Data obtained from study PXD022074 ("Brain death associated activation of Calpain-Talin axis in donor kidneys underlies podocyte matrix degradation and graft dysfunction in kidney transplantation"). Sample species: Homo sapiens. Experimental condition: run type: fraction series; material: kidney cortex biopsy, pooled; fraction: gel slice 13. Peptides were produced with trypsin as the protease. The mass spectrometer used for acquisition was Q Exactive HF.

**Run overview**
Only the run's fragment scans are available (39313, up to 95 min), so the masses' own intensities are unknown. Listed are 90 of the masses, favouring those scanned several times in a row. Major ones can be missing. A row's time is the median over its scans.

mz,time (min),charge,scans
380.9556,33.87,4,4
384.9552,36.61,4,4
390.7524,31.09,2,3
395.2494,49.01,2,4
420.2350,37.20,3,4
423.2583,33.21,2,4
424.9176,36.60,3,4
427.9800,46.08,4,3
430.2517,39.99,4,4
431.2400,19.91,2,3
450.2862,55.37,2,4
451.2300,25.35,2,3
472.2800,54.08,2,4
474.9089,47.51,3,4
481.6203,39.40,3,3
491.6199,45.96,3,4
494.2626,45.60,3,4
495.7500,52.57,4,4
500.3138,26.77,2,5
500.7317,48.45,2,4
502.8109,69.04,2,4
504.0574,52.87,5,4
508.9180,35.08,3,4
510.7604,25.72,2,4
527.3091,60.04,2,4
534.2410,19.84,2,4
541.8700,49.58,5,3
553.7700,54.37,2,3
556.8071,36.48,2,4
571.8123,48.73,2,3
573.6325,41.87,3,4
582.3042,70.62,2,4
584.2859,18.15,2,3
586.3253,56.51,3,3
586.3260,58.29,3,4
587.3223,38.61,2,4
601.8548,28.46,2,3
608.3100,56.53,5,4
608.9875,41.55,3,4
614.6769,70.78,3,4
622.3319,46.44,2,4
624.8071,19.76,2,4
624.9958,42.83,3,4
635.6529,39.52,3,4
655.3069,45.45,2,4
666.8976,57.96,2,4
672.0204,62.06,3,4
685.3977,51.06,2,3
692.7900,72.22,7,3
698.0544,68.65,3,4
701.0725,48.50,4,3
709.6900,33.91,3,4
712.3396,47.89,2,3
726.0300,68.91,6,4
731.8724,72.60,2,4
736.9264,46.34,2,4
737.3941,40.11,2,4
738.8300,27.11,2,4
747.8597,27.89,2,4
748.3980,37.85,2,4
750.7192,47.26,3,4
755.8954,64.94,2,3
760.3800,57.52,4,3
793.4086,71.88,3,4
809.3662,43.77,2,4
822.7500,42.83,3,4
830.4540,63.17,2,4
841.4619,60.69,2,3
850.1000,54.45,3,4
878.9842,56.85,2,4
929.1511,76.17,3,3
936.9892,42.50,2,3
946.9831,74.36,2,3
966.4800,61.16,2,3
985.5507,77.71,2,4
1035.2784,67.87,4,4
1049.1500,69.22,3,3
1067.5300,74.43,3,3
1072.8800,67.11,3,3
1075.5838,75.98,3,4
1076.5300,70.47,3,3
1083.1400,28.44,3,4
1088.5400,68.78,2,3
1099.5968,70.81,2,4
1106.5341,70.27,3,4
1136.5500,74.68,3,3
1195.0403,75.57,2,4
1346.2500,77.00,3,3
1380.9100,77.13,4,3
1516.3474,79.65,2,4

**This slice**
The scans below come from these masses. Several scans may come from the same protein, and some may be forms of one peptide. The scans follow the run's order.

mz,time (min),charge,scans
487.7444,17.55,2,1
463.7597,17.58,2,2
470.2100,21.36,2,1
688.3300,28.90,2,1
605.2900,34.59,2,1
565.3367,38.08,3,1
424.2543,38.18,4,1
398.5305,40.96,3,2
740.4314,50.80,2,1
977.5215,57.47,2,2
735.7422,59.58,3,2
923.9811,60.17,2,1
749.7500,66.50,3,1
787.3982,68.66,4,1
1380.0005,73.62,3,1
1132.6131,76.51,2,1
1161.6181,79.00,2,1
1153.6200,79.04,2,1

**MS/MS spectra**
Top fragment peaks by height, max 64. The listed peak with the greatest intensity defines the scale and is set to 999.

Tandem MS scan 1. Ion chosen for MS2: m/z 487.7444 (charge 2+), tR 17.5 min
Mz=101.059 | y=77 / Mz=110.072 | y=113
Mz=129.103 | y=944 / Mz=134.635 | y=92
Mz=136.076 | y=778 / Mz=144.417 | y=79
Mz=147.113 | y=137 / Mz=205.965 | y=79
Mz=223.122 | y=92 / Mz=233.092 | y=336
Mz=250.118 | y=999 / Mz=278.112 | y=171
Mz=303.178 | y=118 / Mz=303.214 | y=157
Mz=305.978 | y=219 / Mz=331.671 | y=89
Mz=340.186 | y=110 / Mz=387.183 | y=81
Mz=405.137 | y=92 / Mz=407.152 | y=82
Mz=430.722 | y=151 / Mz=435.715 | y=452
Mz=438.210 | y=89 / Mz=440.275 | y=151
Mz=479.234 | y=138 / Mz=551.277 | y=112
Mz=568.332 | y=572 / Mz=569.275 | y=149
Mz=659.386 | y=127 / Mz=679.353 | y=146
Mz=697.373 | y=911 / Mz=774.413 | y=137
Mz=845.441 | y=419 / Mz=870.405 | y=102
Sequence: NYEQHRK (confidence 99%)
Labelled peaks: 147.113 [y1] | 303.214 [y2] | 440.275 [y3] | 568.332 [y4] | 697.373 [y5] | 430.722 [y6++] | 278.112 [b2] | 407.152 [b3] | 129.103 [y1-H2O] | 679.353 [y5-H2O] | 340.186 [y5-H2O++] | 250.118 [a2] | 479.234 [prec-NH3++] | 110.072 [immonium H] | 136.076 [immonium Y]

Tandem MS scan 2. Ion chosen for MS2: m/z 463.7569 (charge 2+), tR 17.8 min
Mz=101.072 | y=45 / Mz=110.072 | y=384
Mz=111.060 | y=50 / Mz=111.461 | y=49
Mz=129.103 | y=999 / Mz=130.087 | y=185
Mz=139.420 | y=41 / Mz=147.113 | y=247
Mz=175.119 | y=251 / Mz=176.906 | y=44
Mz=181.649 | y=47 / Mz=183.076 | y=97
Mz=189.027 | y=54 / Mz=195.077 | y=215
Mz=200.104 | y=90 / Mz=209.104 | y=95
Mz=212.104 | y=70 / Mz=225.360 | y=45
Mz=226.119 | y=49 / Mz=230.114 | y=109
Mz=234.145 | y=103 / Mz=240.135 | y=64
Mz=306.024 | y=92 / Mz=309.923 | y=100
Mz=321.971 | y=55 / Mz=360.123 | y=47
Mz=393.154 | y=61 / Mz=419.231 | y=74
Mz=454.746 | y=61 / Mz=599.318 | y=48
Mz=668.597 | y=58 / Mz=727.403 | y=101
Sequence: AQKDHLSK (confidence 95%)
Labelled peaks: 147.113 [y1] | 234.145 [y2] | 599.318 [y5] | 727.403 [y6] | 200.104 [b2] | 129.103 [y1-H2O] | 130.087 [y1-NH3] | 419.231 [y7-H2O++] | 183.076 [b2-NH3] | 454.746 [prec-H2O++] | 101.072 [immonium Q] | 110.072 [immonium H]

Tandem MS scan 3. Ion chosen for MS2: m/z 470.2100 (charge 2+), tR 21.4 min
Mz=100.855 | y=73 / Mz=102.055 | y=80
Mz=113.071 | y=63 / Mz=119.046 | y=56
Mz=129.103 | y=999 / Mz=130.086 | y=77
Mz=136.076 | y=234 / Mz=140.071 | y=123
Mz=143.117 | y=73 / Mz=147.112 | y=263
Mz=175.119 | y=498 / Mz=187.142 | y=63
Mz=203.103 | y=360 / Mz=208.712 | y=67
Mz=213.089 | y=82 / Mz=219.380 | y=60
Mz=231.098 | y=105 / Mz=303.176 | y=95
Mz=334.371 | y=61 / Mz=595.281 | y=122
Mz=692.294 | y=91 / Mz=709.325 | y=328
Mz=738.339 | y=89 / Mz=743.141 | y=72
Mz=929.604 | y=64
Sequence: TENYEQR (confidence 98%)
Labelled peaks: 175.119 [y1] | 303.176 [y2] | 595.281 [y4] | 709.325 [y5] | 231.098 [b2] | 692.294 [y5-NH3] | 213.089 [b2-H2O] | 203.103 [a2] | 102.055 [immonium E] | 136.076 [immonium Y]

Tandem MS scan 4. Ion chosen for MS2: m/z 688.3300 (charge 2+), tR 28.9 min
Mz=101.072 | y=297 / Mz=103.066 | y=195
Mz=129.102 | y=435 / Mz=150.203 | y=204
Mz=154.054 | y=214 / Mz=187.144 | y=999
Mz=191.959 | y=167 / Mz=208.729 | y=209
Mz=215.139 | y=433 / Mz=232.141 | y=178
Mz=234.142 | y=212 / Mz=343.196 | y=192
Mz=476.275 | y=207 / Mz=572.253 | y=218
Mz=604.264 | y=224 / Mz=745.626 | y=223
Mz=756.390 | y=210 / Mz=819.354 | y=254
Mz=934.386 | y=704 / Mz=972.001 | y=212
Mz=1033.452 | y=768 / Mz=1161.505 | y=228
Sequence: TIQVDNTD(+57.02)AEGR (confidence 40%) / TIQVDNTDAE(+57.02)GR (confidence 30%)
Labelled peaks for the leading candidate: 232.141 [y2] | 604.264 [y5] | 819.354 [y7] | 934.386 [y8] | 1033.452 [y9] | 1161.505 [y10] | 215.139 [b2] | 343.196 [b3] | 572.253 [y10-H2O++] | 187.144 [a2] | 101.072 [immonium Q]

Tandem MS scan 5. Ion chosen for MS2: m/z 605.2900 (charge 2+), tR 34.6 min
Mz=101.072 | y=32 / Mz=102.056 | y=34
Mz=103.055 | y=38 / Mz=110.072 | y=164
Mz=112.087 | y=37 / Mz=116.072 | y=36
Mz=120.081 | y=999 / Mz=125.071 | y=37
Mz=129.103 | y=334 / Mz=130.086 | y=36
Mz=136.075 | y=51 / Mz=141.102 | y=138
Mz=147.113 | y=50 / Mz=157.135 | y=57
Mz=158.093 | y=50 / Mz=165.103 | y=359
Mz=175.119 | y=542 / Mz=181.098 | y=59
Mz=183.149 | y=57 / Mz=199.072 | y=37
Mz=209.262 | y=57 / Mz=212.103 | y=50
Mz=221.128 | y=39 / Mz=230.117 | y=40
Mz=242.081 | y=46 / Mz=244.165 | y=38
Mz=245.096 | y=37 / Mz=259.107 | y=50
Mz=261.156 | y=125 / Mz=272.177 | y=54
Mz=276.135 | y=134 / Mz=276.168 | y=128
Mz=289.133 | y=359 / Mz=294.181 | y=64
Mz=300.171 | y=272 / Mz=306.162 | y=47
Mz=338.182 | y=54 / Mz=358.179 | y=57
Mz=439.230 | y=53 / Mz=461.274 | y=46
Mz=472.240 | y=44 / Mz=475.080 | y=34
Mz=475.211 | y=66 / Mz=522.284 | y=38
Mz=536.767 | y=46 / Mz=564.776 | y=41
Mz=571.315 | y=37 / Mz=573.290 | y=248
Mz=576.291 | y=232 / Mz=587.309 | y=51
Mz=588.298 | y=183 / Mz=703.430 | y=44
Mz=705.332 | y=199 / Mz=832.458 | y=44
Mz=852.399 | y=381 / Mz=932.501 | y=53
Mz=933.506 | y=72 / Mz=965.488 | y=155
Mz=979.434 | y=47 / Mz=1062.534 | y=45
Sequence: M(+15.99)PLFEHYTR (confidence 99%)
Labelled peaks: 175.119 [y1] | 276.168 [y2] | 439.230 [y3] | 576.291 [y4] | 705.332 [y5] | 852.399 [y6] | 965.488 [y7] | 1062.534 [y8] | 245.096 [b2] | 358.179 [b3] | 158.093 [y1-NH3] | 181.098 [b2-CH4SO] | 294.181 [b3-CH4SO] | 573.290 [prec-CH4SO++] | 102.056 [immonium E] | 110.072 [immonium H] | 112.087 [immonium R-NH3] | 120.081 [immonium F] | 136.075 [immonium Y]

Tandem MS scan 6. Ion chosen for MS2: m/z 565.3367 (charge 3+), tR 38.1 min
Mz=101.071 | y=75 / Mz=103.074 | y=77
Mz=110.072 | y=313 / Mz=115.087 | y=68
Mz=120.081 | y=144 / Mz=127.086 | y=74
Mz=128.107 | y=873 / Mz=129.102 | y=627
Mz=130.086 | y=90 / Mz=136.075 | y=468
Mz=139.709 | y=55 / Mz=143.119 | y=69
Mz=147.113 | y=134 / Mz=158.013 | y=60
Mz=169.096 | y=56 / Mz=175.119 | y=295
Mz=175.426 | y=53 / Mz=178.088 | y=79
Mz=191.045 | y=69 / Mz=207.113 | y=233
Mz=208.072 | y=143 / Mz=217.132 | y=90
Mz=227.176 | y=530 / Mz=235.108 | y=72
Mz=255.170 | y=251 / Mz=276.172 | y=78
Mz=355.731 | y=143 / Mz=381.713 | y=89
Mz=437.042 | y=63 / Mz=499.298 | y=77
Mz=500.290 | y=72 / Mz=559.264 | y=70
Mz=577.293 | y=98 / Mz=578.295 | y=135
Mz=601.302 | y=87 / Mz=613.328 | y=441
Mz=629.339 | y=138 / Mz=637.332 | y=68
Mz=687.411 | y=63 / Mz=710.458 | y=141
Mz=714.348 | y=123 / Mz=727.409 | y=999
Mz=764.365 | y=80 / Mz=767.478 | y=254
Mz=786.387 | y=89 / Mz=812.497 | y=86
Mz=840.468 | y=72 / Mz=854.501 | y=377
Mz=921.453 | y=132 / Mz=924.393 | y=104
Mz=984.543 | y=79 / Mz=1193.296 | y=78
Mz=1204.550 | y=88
Sequence: LRETLNISGPPLKAGK (confidence 90%)
Labelled peaks: 147.113 [y1] | 710.458 [y7] | 355.731 [y7++] | 767.478 [y8] | 854.501 [y9] | 500.290 [b4] | 727.409 [b6] | 984.543 [b9] | 129.102 [y1-H2O] | 130.086 [y1-NH3] | 127.086 [b2-NH3++]

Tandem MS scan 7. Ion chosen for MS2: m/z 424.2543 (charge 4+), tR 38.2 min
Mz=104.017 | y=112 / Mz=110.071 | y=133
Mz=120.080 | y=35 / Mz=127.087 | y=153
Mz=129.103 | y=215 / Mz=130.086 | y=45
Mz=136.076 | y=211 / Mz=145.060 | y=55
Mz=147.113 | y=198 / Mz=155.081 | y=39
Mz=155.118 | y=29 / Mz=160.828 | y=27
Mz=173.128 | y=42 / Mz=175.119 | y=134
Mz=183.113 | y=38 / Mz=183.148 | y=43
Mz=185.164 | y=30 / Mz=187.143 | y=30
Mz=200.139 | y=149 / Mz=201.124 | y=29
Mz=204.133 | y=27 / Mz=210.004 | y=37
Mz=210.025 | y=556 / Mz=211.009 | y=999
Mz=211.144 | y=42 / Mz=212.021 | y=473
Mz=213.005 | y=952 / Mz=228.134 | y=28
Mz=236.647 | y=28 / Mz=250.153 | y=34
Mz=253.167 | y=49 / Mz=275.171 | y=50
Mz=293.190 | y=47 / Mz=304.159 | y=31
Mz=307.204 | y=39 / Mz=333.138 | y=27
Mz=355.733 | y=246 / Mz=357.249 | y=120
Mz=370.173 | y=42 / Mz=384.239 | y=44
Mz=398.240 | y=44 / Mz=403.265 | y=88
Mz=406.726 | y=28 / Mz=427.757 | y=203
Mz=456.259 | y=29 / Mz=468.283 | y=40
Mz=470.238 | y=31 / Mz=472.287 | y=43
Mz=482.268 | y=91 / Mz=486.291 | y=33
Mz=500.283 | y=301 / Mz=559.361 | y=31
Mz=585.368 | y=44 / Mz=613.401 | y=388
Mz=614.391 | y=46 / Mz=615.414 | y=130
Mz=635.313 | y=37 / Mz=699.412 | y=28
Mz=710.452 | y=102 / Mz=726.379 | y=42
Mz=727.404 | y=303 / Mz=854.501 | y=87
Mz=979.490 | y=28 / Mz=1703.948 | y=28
Same neutral mass as scan 6, in a different charge state and at about the same time. Shared peaks include scan 6's b4, b6, y1, y7, y7++ and y9.
Sequence: LRETLNISGPPLKAGK (confidence 99%)
Labelled peaks: 147.113 [y1] | 204.133 [y2] | 275.171 [y3] | 403.265 [y4] | 613.401 [y6] | 307.204 [y6++] | 710.452 [y7] | 355.733 [y7++] | 384.239 [y8++] | 854.501 [y9] | 427.757 [y9++] | 500.283 [b4] | 727.404 [b6] | 129.103 [y1-H2O] | 130.086 [y1-NH3] | 253.167 [b2-NH3] | 127.087 [b2-NH3++] | 482.268 [b4-H2O] | 472.287 [a4] | 699.412 [a6]

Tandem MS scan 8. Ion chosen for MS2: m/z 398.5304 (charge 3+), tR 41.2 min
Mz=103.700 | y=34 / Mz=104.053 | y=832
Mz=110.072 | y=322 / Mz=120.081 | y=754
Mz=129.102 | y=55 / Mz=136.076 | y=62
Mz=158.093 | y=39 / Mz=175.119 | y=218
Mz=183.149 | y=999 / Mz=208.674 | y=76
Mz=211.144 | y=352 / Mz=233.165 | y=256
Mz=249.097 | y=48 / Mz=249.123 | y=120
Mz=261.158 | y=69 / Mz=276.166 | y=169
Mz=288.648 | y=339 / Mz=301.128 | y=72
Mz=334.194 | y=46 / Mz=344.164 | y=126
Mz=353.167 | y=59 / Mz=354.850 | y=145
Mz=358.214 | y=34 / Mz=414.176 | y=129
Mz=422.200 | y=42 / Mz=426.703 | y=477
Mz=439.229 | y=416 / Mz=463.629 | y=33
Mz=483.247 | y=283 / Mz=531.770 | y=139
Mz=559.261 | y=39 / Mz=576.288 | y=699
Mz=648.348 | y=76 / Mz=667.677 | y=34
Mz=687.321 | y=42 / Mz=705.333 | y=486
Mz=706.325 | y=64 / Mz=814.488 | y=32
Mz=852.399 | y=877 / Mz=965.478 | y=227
Against scan 5, this peptide measures about 16.00 Da lighter. The peaks in common include scan 5's y1, y2, y3, y4, y5, y6 and y7.
Sequence: MPLFEHYTR (confidence 99%)
Labelled peaks: 175.119 [y1] | 276.166 [y2] | 439.229 [y3] | 576.288 [y4] | 288.648 [y4++] | 705.333 [y5] | 353.167 [y5++] | 852.399 [y6] | 426.703 [y6++] | 965.478 [y7] | 483.247 [y7++] | 531.770 [y8++] | 354.850 [y8+++] | 158.093 [y1-NH3] | 422.200 [y3-NH3] | 559.261 [y4-NH3] | 687.321 [y5-H2O] | 344.164 [y5-H2O++] | 183.149 [internal PL-CO] | 211.144 [internal PL] | 233.165 [internal LF-CO] | 261.158 [internal LF] | 301.128 [internal HY] | 358.214 [internal PLF] | 414.176 [internal FEH] | 104.053 [immonium M] | 110.072 [immonium H] | 120.081 [immonium F] | 136.076 [immonium Y]

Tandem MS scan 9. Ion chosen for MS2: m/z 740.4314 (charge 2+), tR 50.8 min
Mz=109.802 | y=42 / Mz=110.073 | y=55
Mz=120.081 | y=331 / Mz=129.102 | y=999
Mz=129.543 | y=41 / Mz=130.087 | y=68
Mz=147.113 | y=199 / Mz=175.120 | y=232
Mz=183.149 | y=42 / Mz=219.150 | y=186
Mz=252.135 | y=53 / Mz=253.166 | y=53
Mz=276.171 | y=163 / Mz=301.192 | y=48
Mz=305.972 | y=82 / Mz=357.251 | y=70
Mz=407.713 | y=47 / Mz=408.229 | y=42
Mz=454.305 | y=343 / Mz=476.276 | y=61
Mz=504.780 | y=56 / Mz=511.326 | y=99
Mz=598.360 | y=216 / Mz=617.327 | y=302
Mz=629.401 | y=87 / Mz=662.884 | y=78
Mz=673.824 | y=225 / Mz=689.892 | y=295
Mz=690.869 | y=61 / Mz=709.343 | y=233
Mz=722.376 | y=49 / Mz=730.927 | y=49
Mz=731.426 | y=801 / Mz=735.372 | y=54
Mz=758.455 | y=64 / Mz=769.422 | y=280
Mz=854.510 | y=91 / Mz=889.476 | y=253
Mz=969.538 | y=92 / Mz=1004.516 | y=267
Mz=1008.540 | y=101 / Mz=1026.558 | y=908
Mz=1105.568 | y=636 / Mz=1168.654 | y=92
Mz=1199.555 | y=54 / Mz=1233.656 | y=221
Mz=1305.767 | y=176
Sequence: (+42.01)-LRETLNISGPPLK (confidence 80%)
Labelled peaks: 147.113 [y1] | 357.251 [y3] | 454.305 [y4] | 511.326 [y5] | 598.360 [y6] | 1168.654 [y11] | 662.884 [y12++] | 769.422 [b6] | 969.538 [b8] | 1026.558 [b9] | 129.102 [y1-H2O] | 130.087 [y1-NH3] | 1008.540 [b9-H2O] | 504.780 [b9-H2O++] | 731.426 [prec-H2O++] | 252.135 [internal GPP]

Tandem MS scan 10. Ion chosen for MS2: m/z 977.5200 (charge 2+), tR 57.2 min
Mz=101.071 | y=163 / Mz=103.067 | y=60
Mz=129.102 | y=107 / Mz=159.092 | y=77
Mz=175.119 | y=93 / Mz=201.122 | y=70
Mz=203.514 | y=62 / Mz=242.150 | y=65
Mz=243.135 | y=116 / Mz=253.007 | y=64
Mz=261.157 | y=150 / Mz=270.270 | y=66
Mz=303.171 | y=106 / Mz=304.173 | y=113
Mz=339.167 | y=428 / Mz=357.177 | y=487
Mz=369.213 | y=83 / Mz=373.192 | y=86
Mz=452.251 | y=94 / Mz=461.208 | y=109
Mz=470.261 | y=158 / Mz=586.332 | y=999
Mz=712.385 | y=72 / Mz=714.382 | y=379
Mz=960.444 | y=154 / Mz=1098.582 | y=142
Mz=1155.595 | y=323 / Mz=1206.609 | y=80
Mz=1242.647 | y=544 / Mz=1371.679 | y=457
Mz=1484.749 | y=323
Sequence: LQ(+0.98)QVELVRTTPMSHWK (confidence 35%) / LQQ(+0.98)VELVRTTPMSHWK (confidence 15%) / LQQVELVRTTPMSHWK at M+1 (confidence 10%)
Labelled peaks for the leading candidate: 1242.647 [y10] | 243.135 [b2] | 470.261 [b4] | 712.385 [b6] | 1484.749 [b13] | 129.102 [y1-H2O] | 452.251 [b4-H2O] | 357.177 [internal Q(+0.98)QV] | 101.071 [immonium Q] | 159.092 [immonium W]

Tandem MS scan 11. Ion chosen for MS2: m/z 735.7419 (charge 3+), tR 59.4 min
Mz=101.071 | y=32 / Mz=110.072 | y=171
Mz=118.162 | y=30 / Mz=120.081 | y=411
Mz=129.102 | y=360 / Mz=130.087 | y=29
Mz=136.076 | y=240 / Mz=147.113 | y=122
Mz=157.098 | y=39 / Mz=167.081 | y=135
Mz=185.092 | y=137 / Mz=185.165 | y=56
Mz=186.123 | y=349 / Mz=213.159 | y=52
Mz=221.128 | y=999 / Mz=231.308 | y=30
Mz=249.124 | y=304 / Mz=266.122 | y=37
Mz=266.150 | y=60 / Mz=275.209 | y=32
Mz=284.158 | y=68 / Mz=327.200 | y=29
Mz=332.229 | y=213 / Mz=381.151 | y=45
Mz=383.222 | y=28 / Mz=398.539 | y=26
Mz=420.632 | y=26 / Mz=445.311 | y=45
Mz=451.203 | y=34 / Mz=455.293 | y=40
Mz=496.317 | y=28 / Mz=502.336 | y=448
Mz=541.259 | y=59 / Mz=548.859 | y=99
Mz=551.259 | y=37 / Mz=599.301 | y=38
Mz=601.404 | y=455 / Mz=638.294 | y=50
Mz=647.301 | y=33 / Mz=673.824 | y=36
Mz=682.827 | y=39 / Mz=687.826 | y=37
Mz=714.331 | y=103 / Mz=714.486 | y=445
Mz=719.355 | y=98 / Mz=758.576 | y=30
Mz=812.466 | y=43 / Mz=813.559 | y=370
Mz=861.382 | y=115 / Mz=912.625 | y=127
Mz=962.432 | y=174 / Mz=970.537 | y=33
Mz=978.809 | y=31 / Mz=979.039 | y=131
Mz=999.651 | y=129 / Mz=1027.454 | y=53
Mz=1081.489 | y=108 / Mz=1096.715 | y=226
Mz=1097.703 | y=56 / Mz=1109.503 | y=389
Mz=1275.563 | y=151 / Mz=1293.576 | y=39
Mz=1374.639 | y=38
Sequence: TFYGLHQDFPSVVLVGLGKK (confidence 99%)
Labelled peaks: 147.113 [y1] | 275.209 [y2] | 332.229 [y3] | 445.311 [y4] | 502.336 [y5] | 601.404 [y6] | 714.486 [y7] | 813.559 [y8] | 912.625 [y9] | 999.651 [y10] | 1096.715 [y11] | 548.859 [y11++] | 812.466 [y15++] | 979.039 [y18++] | 249.124 [b2] | 719.355 [b6] | 962.432 [b8] | 1109.503 [b9] | 1293.576 [b11] | 647.301 [b11++] | 129.102 [y1-H2O] | 130.087 [y1-NH3] | 970.537 [y18-NH3++] | 451.203 [b4-H2O] | 1275.563 [b11-H2O] | 638.294 [b11-H2O++] | 1374.639 [b12-H2O] | 687.826 [b12-H2O++] | 221.128 [a2] | 157.098 [internal VG] | 167.081 [internal PS-H2O] | 185.092 [internal PS] | 185.165 [internal VL-CO] | 186.123 [internal GK] | 213.159 [internal VL] | 327.200 [internal VGLG] | 381.151 [internal HQD] | 496.317 [internal PSVVL] | 101.071 [immonium Q] | 110.072 [immonium H] | 120.081 [immonium F] | 136.076 [immonium Y]

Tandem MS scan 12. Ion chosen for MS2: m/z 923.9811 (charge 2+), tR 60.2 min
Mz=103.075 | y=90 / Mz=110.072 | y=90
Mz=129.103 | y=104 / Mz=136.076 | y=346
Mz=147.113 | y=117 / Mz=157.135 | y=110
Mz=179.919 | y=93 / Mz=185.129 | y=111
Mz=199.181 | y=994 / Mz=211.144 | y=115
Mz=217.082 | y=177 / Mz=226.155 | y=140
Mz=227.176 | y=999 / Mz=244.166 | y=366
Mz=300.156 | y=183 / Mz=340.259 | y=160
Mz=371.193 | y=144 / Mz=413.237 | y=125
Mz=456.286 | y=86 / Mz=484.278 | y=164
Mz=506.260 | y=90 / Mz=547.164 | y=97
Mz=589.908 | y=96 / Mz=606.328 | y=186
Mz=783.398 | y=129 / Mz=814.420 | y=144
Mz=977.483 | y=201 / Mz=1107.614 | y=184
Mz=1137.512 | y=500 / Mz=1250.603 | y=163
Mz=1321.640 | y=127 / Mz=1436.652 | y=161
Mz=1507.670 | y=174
Sequence: LILADALC(+57.02)YAHTFNPK (confidence 99%)
Labelled peaks: 147.113 [y1] | 244.166 [y2] | 606.328 [y5] | 814.420 [y7] | 977.483 [y8] | 1137.512 [y9] | 1250.603 [y10] | 1321.640 [y11] | 1436.652 [y12] | 227.176 [b2] | 340.259 [b3] | 129.103 [y1-H2O] | 226.155 [y2-H2O] | 199.181 [a2] | 157.135 [internal LA-CO] | 185.129 [internal LA] | 300.156 [internal LAD] | 371.193 [internal LADA] | 413.237 [internal ILAD] | 110.072 [immonium H] | 136.076 [immonium Y]

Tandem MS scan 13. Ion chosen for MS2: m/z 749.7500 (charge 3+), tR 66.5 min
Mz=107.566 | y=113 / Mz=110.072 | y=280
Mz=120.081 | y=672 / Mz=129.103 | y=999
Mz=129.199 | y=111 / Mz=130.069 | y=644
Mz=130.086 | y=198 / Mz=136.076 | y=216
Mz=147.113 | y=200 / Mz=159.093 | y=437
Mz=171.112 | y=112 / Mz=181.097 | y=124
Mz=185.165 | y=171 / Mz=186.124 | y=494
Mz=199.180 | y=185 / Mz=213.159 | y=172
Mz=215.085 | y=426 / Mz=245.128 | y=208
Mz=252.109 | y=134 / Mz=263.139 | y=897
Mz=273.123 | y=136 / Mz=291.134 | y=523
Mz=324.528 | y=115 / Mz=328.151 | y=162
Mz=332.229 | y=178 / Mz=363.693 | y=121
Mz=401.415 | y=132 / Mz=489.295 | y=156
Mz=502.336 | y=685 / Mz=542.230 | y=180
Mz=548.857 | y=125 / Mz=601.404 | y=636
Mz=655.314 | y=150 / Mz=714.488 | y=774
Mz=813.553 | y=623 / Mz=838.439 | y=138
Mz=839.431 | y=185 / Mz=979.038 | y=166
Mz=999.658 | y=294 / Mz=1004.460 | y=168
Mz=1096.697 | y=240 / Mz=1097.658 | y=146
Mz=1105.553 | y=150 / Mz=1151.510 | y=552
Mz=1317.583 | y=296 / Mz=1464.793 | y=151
Relative to scan 11, this peptide measures about 42.02 Da heavier. Shared peaks include that scan's y5, y6, y7, y8, y10, y11, y11++ and y18++. Moved by the same mass: that scan's b8 to 1004.460, b9 to 1151.510.
Sequence: (+42.01)-TFYGLHQDFPSVVLVGLGKK (confidence 80%)
Labelled peaks: 147.113 [y1] | 332.229 [y3] | 502.336 [y5] | 601.404 [y6] | 714.488 [y7] | 813.553 [y8] | 999.658 [y10] | 1096.697 [y11] | 548.857 [y11++] | 979.038 [y18++] | 291.134 [b2] | 1004.460 [b8] | 1151.510 [b9] | 129.103 [y1-H2O] | 130.086 [y1-NH3] | 273.123 [b2-H2O] | 1317.583 [b11-H2O] | 263.139 [a2] | 171.112 [internal GL] | 185.165 [internal VL-CO] | 186.124 [internal GK] | 213.159 [internal VL] | 245.128 [internal FP] | 110.072 [immonium H] | 120.081 [immonium F] | 136.076 [immonium Y]

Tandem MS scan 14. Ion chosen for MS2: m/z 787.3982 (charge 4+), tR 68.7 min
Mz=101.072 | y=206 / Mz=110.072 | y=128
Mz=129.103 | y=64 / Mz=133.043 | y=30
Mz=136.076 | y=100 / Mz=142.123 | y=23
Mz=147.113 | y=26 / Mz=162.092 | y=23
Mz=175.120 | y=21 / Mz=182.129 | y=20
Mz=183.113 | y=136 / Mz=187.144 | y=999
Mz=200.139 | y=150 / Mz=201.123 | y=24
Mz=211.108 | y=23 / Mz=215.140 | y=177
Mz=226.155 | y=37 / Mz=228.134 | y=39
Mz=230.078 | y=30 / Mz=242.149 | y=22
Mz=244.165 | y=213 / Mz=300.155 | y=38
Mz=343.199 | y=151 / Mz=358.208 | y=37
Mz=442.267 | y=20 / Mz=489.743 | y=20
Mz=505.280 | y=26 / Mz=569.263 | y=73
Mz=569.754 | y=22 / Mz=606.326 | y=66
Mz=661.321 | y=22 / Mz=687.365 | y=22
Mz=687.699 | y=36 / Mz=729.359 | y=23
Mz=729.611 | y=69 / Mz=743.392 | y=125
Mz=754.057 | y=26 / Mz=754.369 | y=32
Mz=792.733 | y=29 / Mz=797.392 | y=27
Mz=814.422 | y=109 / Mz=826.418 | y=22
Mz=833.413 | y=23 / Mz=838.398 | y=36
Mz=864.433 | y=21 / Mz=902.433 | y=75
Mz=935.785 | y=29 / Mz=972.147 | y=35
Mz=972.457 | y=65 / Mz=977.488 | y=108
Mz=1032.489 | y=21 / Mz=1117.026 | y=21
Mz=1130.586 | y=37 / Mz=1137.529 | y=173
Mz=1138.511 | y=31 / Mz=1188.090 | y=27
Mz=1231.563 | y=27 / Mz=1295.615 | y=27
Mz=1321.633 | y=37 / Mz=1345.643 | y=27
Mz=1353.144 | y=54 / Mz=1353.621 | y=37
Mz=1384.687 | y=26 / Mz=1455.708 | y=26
Relative to scan 12, this peptide measures about 1299.62 Da heavier. Recurring here: that scan's y1, y2, y5, y7, y8, y9 and y11.
Sequence: TIQVDNTDAEGRLILADALC(+57.02)YAHTFNPK (confidence 99%)
Labelled peaks: 147.113 [y1] | 244.165 [y2] | 358.208 [y3] | 505.280 [y4] | 606.326 [y5] | 743.392 [y6] | 814.422 [y7] | 977.488 [y8] | 1137.529 [y9] | 569.263 [y9++] | 1321.633 [y11] | 661.321 [y11++] | 687.365 [y18+++] | 1130.586 [y20++] | 754.057 [y20+++] | 1188.090 [y21++] | 1353.144 [y24++] | 902.433 [y24+++] | 215.140 [b2] | 343.199 [b3] | 442.267 [b4] | 129.103 [y1-H2O] | 226.155 [y2-H2O] | 797.392 [y7-NH3] | 187.144 [a2] | 200.139 [internal QV-CO] | 228.134 [internal QV] | 230.078 [internal DN] | 242.149 [internal IQ] | 300.155 [internal LAD] | 101.072 [immonium Q] | 110.072 [immonium H] | 133.043 [immonium C(cam)] | 136.076 [immonium Y] | 687.699 [y18+++ iso1]

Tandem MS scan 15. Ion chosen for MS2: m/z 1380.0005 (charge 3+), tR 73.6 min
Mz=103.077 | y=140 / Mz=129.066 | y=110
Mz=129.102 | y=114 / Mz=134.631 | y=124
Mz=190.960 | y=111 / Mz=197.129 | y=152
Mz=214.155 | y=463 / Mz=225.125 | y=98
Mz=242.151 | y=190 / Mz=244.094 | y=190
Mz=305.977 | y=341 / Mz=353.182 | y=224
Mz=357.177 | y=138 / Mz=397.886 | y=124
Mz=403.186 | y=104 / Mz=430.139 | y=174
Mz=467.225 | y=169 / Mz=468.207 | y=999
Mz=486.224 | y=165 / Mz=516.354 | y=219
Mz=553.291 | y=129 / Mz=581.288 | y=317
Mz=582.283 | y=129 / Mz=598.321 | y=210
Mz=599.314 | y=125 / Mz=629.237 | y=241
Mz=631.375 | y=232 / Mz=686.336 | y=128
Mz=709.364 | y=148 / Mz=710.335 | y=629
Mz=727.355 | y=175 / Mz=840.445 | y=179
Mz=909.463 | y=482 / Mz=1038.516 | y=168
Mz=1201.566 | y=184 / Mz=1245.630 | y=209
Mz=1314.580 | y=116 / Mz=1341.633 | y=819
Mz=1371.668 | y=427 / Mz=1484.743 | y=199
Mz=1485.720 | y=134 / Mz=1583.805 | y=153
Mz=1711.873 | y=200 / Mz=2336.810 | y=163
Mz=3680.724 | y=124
Sequence: QIQDLELSSVEVDPC(+57.02)GDAQAAAEGAVLGLYEYDDLKQK (confidence 90%)
Labelled peaks: 516.354 [y4] | 631.375 [y5] | 909.463 [y7] | 1038.516 [y8] | 1201.566 [y9] | 1371.668 [y11] | 686.336 [y11++] | 1484.743 [y12] | 1583.805 [y13] | 1711.873 [y15] | 1341.633 [y25++] | 242.151 [b2] | 598.321 [b5] | 727.355 [b6] | 840.445 [b7] | 129.102 [y1-H2O] | 225.125 [b2-NH3] | 353.182 [b3-NH3] | 467.225 [b4-H2O] | 468.207 [b4-NH3] | 581.288 [b5-NH3] | 709.364 [b6-H2O] | 710.335 [b6-NH3] | 214.155 [a2] | 129.066 [internal GA] | 244.094 [internal QD] | 357.177 [internal IQD] | 430.139 [internal DPC(+57.02)G]

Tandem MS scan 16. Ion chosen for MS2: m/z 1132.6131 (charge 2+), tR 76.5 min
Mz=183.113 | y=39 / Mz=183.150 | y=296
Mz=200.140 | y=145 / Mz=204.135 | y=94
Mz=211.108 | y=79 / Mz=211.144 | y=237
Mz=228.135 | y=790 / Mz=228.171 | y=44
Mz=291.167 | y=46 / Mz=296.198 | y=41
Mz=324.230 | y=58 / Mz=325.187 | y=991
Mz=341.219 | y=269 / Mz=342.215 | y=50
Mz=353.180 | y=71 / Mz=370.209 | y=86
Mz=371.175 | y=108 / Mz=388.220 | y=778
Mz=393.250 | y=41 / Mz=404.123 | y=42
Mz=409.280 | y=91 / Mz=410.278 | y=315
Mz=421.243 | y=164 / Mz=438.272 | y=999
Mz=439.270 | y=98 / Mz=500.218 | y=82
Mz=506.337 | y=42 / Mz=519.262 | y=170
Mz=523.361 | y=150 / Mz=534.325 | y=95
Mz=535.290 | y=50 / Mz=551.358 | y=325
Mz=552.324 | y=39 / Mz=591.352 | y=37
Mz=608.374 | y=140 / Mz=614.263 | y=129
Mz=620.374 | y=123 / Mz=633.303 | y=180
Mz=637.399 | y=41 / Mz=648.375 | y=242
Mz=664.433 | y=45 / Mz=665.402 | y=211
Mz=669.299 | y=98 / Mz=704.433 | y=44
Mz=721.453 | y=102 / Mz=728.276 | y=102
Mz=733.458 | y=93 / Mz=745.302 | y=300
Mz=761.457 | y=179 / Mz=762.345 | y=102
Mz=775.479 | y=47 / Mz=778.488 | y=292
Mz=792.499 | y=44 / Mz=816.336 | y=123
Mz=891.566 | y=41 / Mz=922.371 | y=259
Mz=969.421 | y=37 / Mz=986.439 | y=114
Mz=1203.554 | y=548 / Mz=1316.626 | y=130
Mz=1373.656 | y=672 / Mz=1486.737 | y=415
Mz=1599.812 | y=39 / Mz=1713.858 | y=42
Sequence: LNLPINIIGLAPLC(+57.02)ENMPSGK (confidence 99%)
Labelled peaks: 204.135 [y2] | 291.167 [y3] | 388.220 [y4] | 519.262 [y5] | 633.303 [y6] | 762.345 [y7] | 922.371 [y8] | 1203.554 [y11] | 1316.626 [y12] | 1373.656 [y13] | 1486.737 [y14] | 1599.812 [y15] | 1713.858 [y16] | 228.135 [b2] | 341.219 [b3] | 438.272 [b4] | 551.358 [b5] | 665.402 [b6] | 778.488 [b7] | 891.566 [b8] | 370.209 [y4-H2O] | 211.108 [b2-NH3] | 421.243 [b4-NH3] | 534.325 [b5-NH3] | 648.375 [b6-NH3] | 761.457 [b7-NH3] | 200.140 [a2] | 410.278 [a4] | 523.361 [a5] | 637.399 [a6] | 183.150 [internal LP-CO] | 211.144 [internal LP] | 324.230 [internal LPI] | 325.187 [internal NLP] | 371.175 [internal PLC(+57.02)] | 404.123 [internal C(+57.02)EN] | 500.218 [internal PLC(+57.02)E] | 608.374 [internal PINIIG] | 614.263 [internal PLC(+57.02)EN] | 745.302 [internal PLC(+57.02)ENM]

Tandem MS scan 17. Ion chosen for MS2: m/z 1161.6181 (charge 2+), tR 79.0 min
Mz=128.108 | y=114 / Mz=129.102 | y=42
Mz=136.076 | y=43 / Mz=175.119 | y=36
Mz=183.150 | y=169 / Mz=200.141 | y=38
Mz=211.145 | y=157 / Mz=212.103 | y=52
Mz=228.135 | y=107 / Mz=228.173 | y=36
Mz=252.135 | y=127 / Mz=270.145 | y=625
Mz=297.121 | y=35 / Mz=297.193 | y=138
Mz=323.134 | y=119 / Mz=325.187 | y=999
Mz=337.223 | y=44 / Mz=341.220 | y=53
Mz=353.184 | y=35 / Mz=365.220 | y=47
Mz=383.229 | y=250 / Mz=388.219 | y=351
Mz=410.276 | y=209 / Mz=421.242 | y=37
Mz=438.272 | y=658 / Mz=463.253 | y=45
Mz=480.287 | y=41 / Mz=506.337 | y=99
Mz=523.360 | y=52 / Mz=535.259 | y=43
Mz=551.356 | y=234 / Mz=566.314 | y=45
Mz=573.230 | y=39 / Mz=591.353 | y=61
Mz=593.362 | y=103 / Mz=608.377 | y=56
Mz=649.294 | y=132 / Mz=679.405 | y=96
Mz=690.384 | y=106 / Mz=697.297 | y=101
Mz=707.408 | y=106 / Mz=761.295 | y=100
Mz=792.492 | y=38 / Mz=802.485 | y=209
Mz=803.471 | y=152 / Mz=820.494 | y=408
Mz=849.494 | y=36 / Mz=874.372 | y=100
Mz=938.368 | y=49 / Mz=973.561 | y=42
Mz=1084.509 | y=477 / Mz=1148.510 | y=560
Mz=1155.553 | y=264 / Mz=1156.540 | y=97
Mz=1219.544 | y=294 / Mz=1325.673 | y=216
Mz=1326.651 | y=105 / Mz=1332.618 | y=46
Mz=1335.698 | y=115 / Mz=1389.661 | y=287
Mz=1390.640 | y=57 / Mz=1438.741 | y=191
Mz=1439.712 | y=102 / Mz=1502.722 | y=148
Sequence: (+42.01)-LNLPINIIGLAPLC(+57.02)ENM(+15.99)PSGK (confidence 55%)
Labelled peaks: 388.219 [y4] | 535.259 [y5] | 649.294 [y6] | 938.368 [y8] | 1148.510 [y10] | 1219.544 [y11] | 1332.618 [y12] | 1389.661 [y13] | 1502.722 [y14] | 270.145 [b2] | 383.229 [b3] | 480.287 [b4] | 593.362 [b5] | 707.408 [b6] | 820.494 [b7] | 129.102 [y1-H2O] | 874.372 [y8-CH4SO] | 1084.509 [y10-CH4SO] | 1155.553 [y11-CH4SO] | 1438.741 [y14-CH4SO] | 252.135 [b2-H2O] | 365.220 [b3-H2O] | 463.253 [b4-NH3] | 690.384 [b6-NH3] | 802.485 [b7-H2O] | 803.471 [b7-NH3] | 973.561 [b9-NH3] | 128.108 [a1] | 792.492 [a7] | 183.150 [internal LP-CO] | 200.141 [internal NL-CO] | 211.145 [internal LP] | 228.135 [internal NL] | 325.187 [internal NLP] | 341.220 [internal INI] | 438.272 [internal NLPI] | 551.356 [internal PINII] | 608.377 [internal PINIIG] | 761.295 [internal PLC(+57.02)ENM(+15.99)]

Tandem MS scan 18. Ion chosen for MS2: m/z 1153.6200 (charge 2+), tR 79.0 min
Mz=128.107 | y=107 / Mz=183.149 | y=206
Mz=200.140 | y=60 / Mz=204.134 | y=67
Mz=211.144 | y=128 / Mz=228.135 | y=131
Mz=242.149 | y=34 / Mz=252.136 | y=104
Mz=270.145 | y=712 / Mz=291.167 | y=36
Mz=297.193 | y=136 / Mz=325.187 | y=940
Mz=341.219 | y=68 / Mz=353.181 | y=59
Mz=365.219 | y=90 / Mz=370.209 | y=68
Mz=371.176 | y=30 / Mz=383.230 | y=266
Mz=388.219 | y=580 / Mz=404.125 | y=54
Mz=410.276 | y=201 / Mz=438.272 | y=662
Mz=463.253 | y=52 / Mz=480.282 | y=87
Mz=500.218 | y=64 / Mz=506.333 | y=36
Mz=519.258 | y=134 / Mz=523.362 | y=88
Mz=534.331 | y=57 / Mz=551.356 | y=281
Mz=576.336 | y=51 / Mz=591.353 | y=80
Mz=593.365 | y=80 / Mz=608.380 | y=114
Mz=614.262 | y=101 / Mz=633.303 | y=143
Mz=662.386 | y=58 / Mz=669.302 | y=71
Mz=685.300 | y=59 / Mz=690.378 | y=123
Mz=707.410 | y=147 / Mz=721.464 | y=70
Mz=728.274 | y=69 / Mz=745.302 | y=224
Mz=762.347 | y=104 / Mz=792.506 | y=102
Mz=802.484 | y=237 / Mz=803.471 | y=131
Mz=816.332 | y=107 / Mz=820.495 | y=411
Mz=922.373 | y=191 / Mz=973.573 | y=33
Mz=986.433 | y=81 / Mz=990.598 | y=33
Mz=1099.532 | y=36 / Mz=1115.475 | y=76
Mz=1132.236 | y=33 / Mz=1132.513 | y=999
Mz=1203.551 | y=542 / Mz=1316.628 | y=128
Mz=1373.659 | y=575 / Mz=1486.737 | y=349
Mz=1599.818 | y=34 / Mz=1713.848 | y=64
Sequence: none found

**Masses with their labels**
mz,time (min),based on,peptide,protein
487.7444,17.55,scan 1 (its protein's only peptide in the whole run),NYEQHRK,KAZN (rests on one peptide)
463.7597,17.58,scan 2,AQKDHLSK,TANK
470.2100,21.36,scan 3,TENYEQR,TANK
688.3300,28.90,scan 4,TIQVDNTD(+57.02)AEGR (only a guess),"LAP3, if the peptide is right"
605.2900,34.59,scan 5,M(+15.99)PLFEHYTR,LAP3
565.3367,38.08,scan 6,LRETLNISGPPLKAGK,LAP3
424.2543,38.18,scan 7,LRETLNISGPPLKAGK,LAP3
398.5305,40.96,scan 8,MPLFEHYTR,LAP3
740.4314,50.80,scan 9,(+42.01)-LRETLNISGPPLK (uncertain),"LAP3, if the peptide is right"
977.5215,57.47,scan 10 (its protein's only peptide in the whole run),LQ(+0.98)QVELVRTTPMSHWK (only a guess),"KAZN, if the peptide is right (rests on one peptide)"
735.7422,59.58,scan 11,TFYGLHQDFPSVVLVGLGKK,LAP3
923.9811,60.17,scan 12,LILADALC(+57.02)YAHTFNPK,LAP3
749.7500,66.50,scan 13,(+42.01)-TFYGLHQDFPSVVLVGLGKK (uncertain),"LAP3, if the peptide is right"
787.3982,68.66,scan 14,TIQVDNTDAEGRLILADALC(+57.02)YAHTFNPK,LAP3
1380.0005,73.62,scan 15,QIQDLELSSVEVDPC(+57.02)GDAQAAAEGAVLGLYEYDDLKQK,LAP3
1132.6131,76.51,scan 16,LNLPINIIGLAPLC(+57.02)ENMPSGK,LAP3
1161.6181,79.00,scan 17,(+42.01)-LNLPINIIGLAPLC(+57.02)ENM(+15.99)PSGK (uncertain),"LAP3, if the peptide is right"
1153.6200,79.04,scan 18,unassigned,-

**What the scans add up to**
- Scans 2 and 3: 2 peptides of TRAF family member-associated NF-kappa-B activator (TANK, Q92844). These scans cover residues 34-40 and 158-165 of its 425 residues.
- Scans 5, 6, 7, 8, 11, 12, 14, 15 and 16: 7 peptides of Cytosol aminopeptidase (LAP3, P28838). These scans cover residues 67-82, 85-104, 131-168, 322-342, 357-384 and 432-440 of its 519 residues. Scans 4, 9, 13 and 17 may belong here too.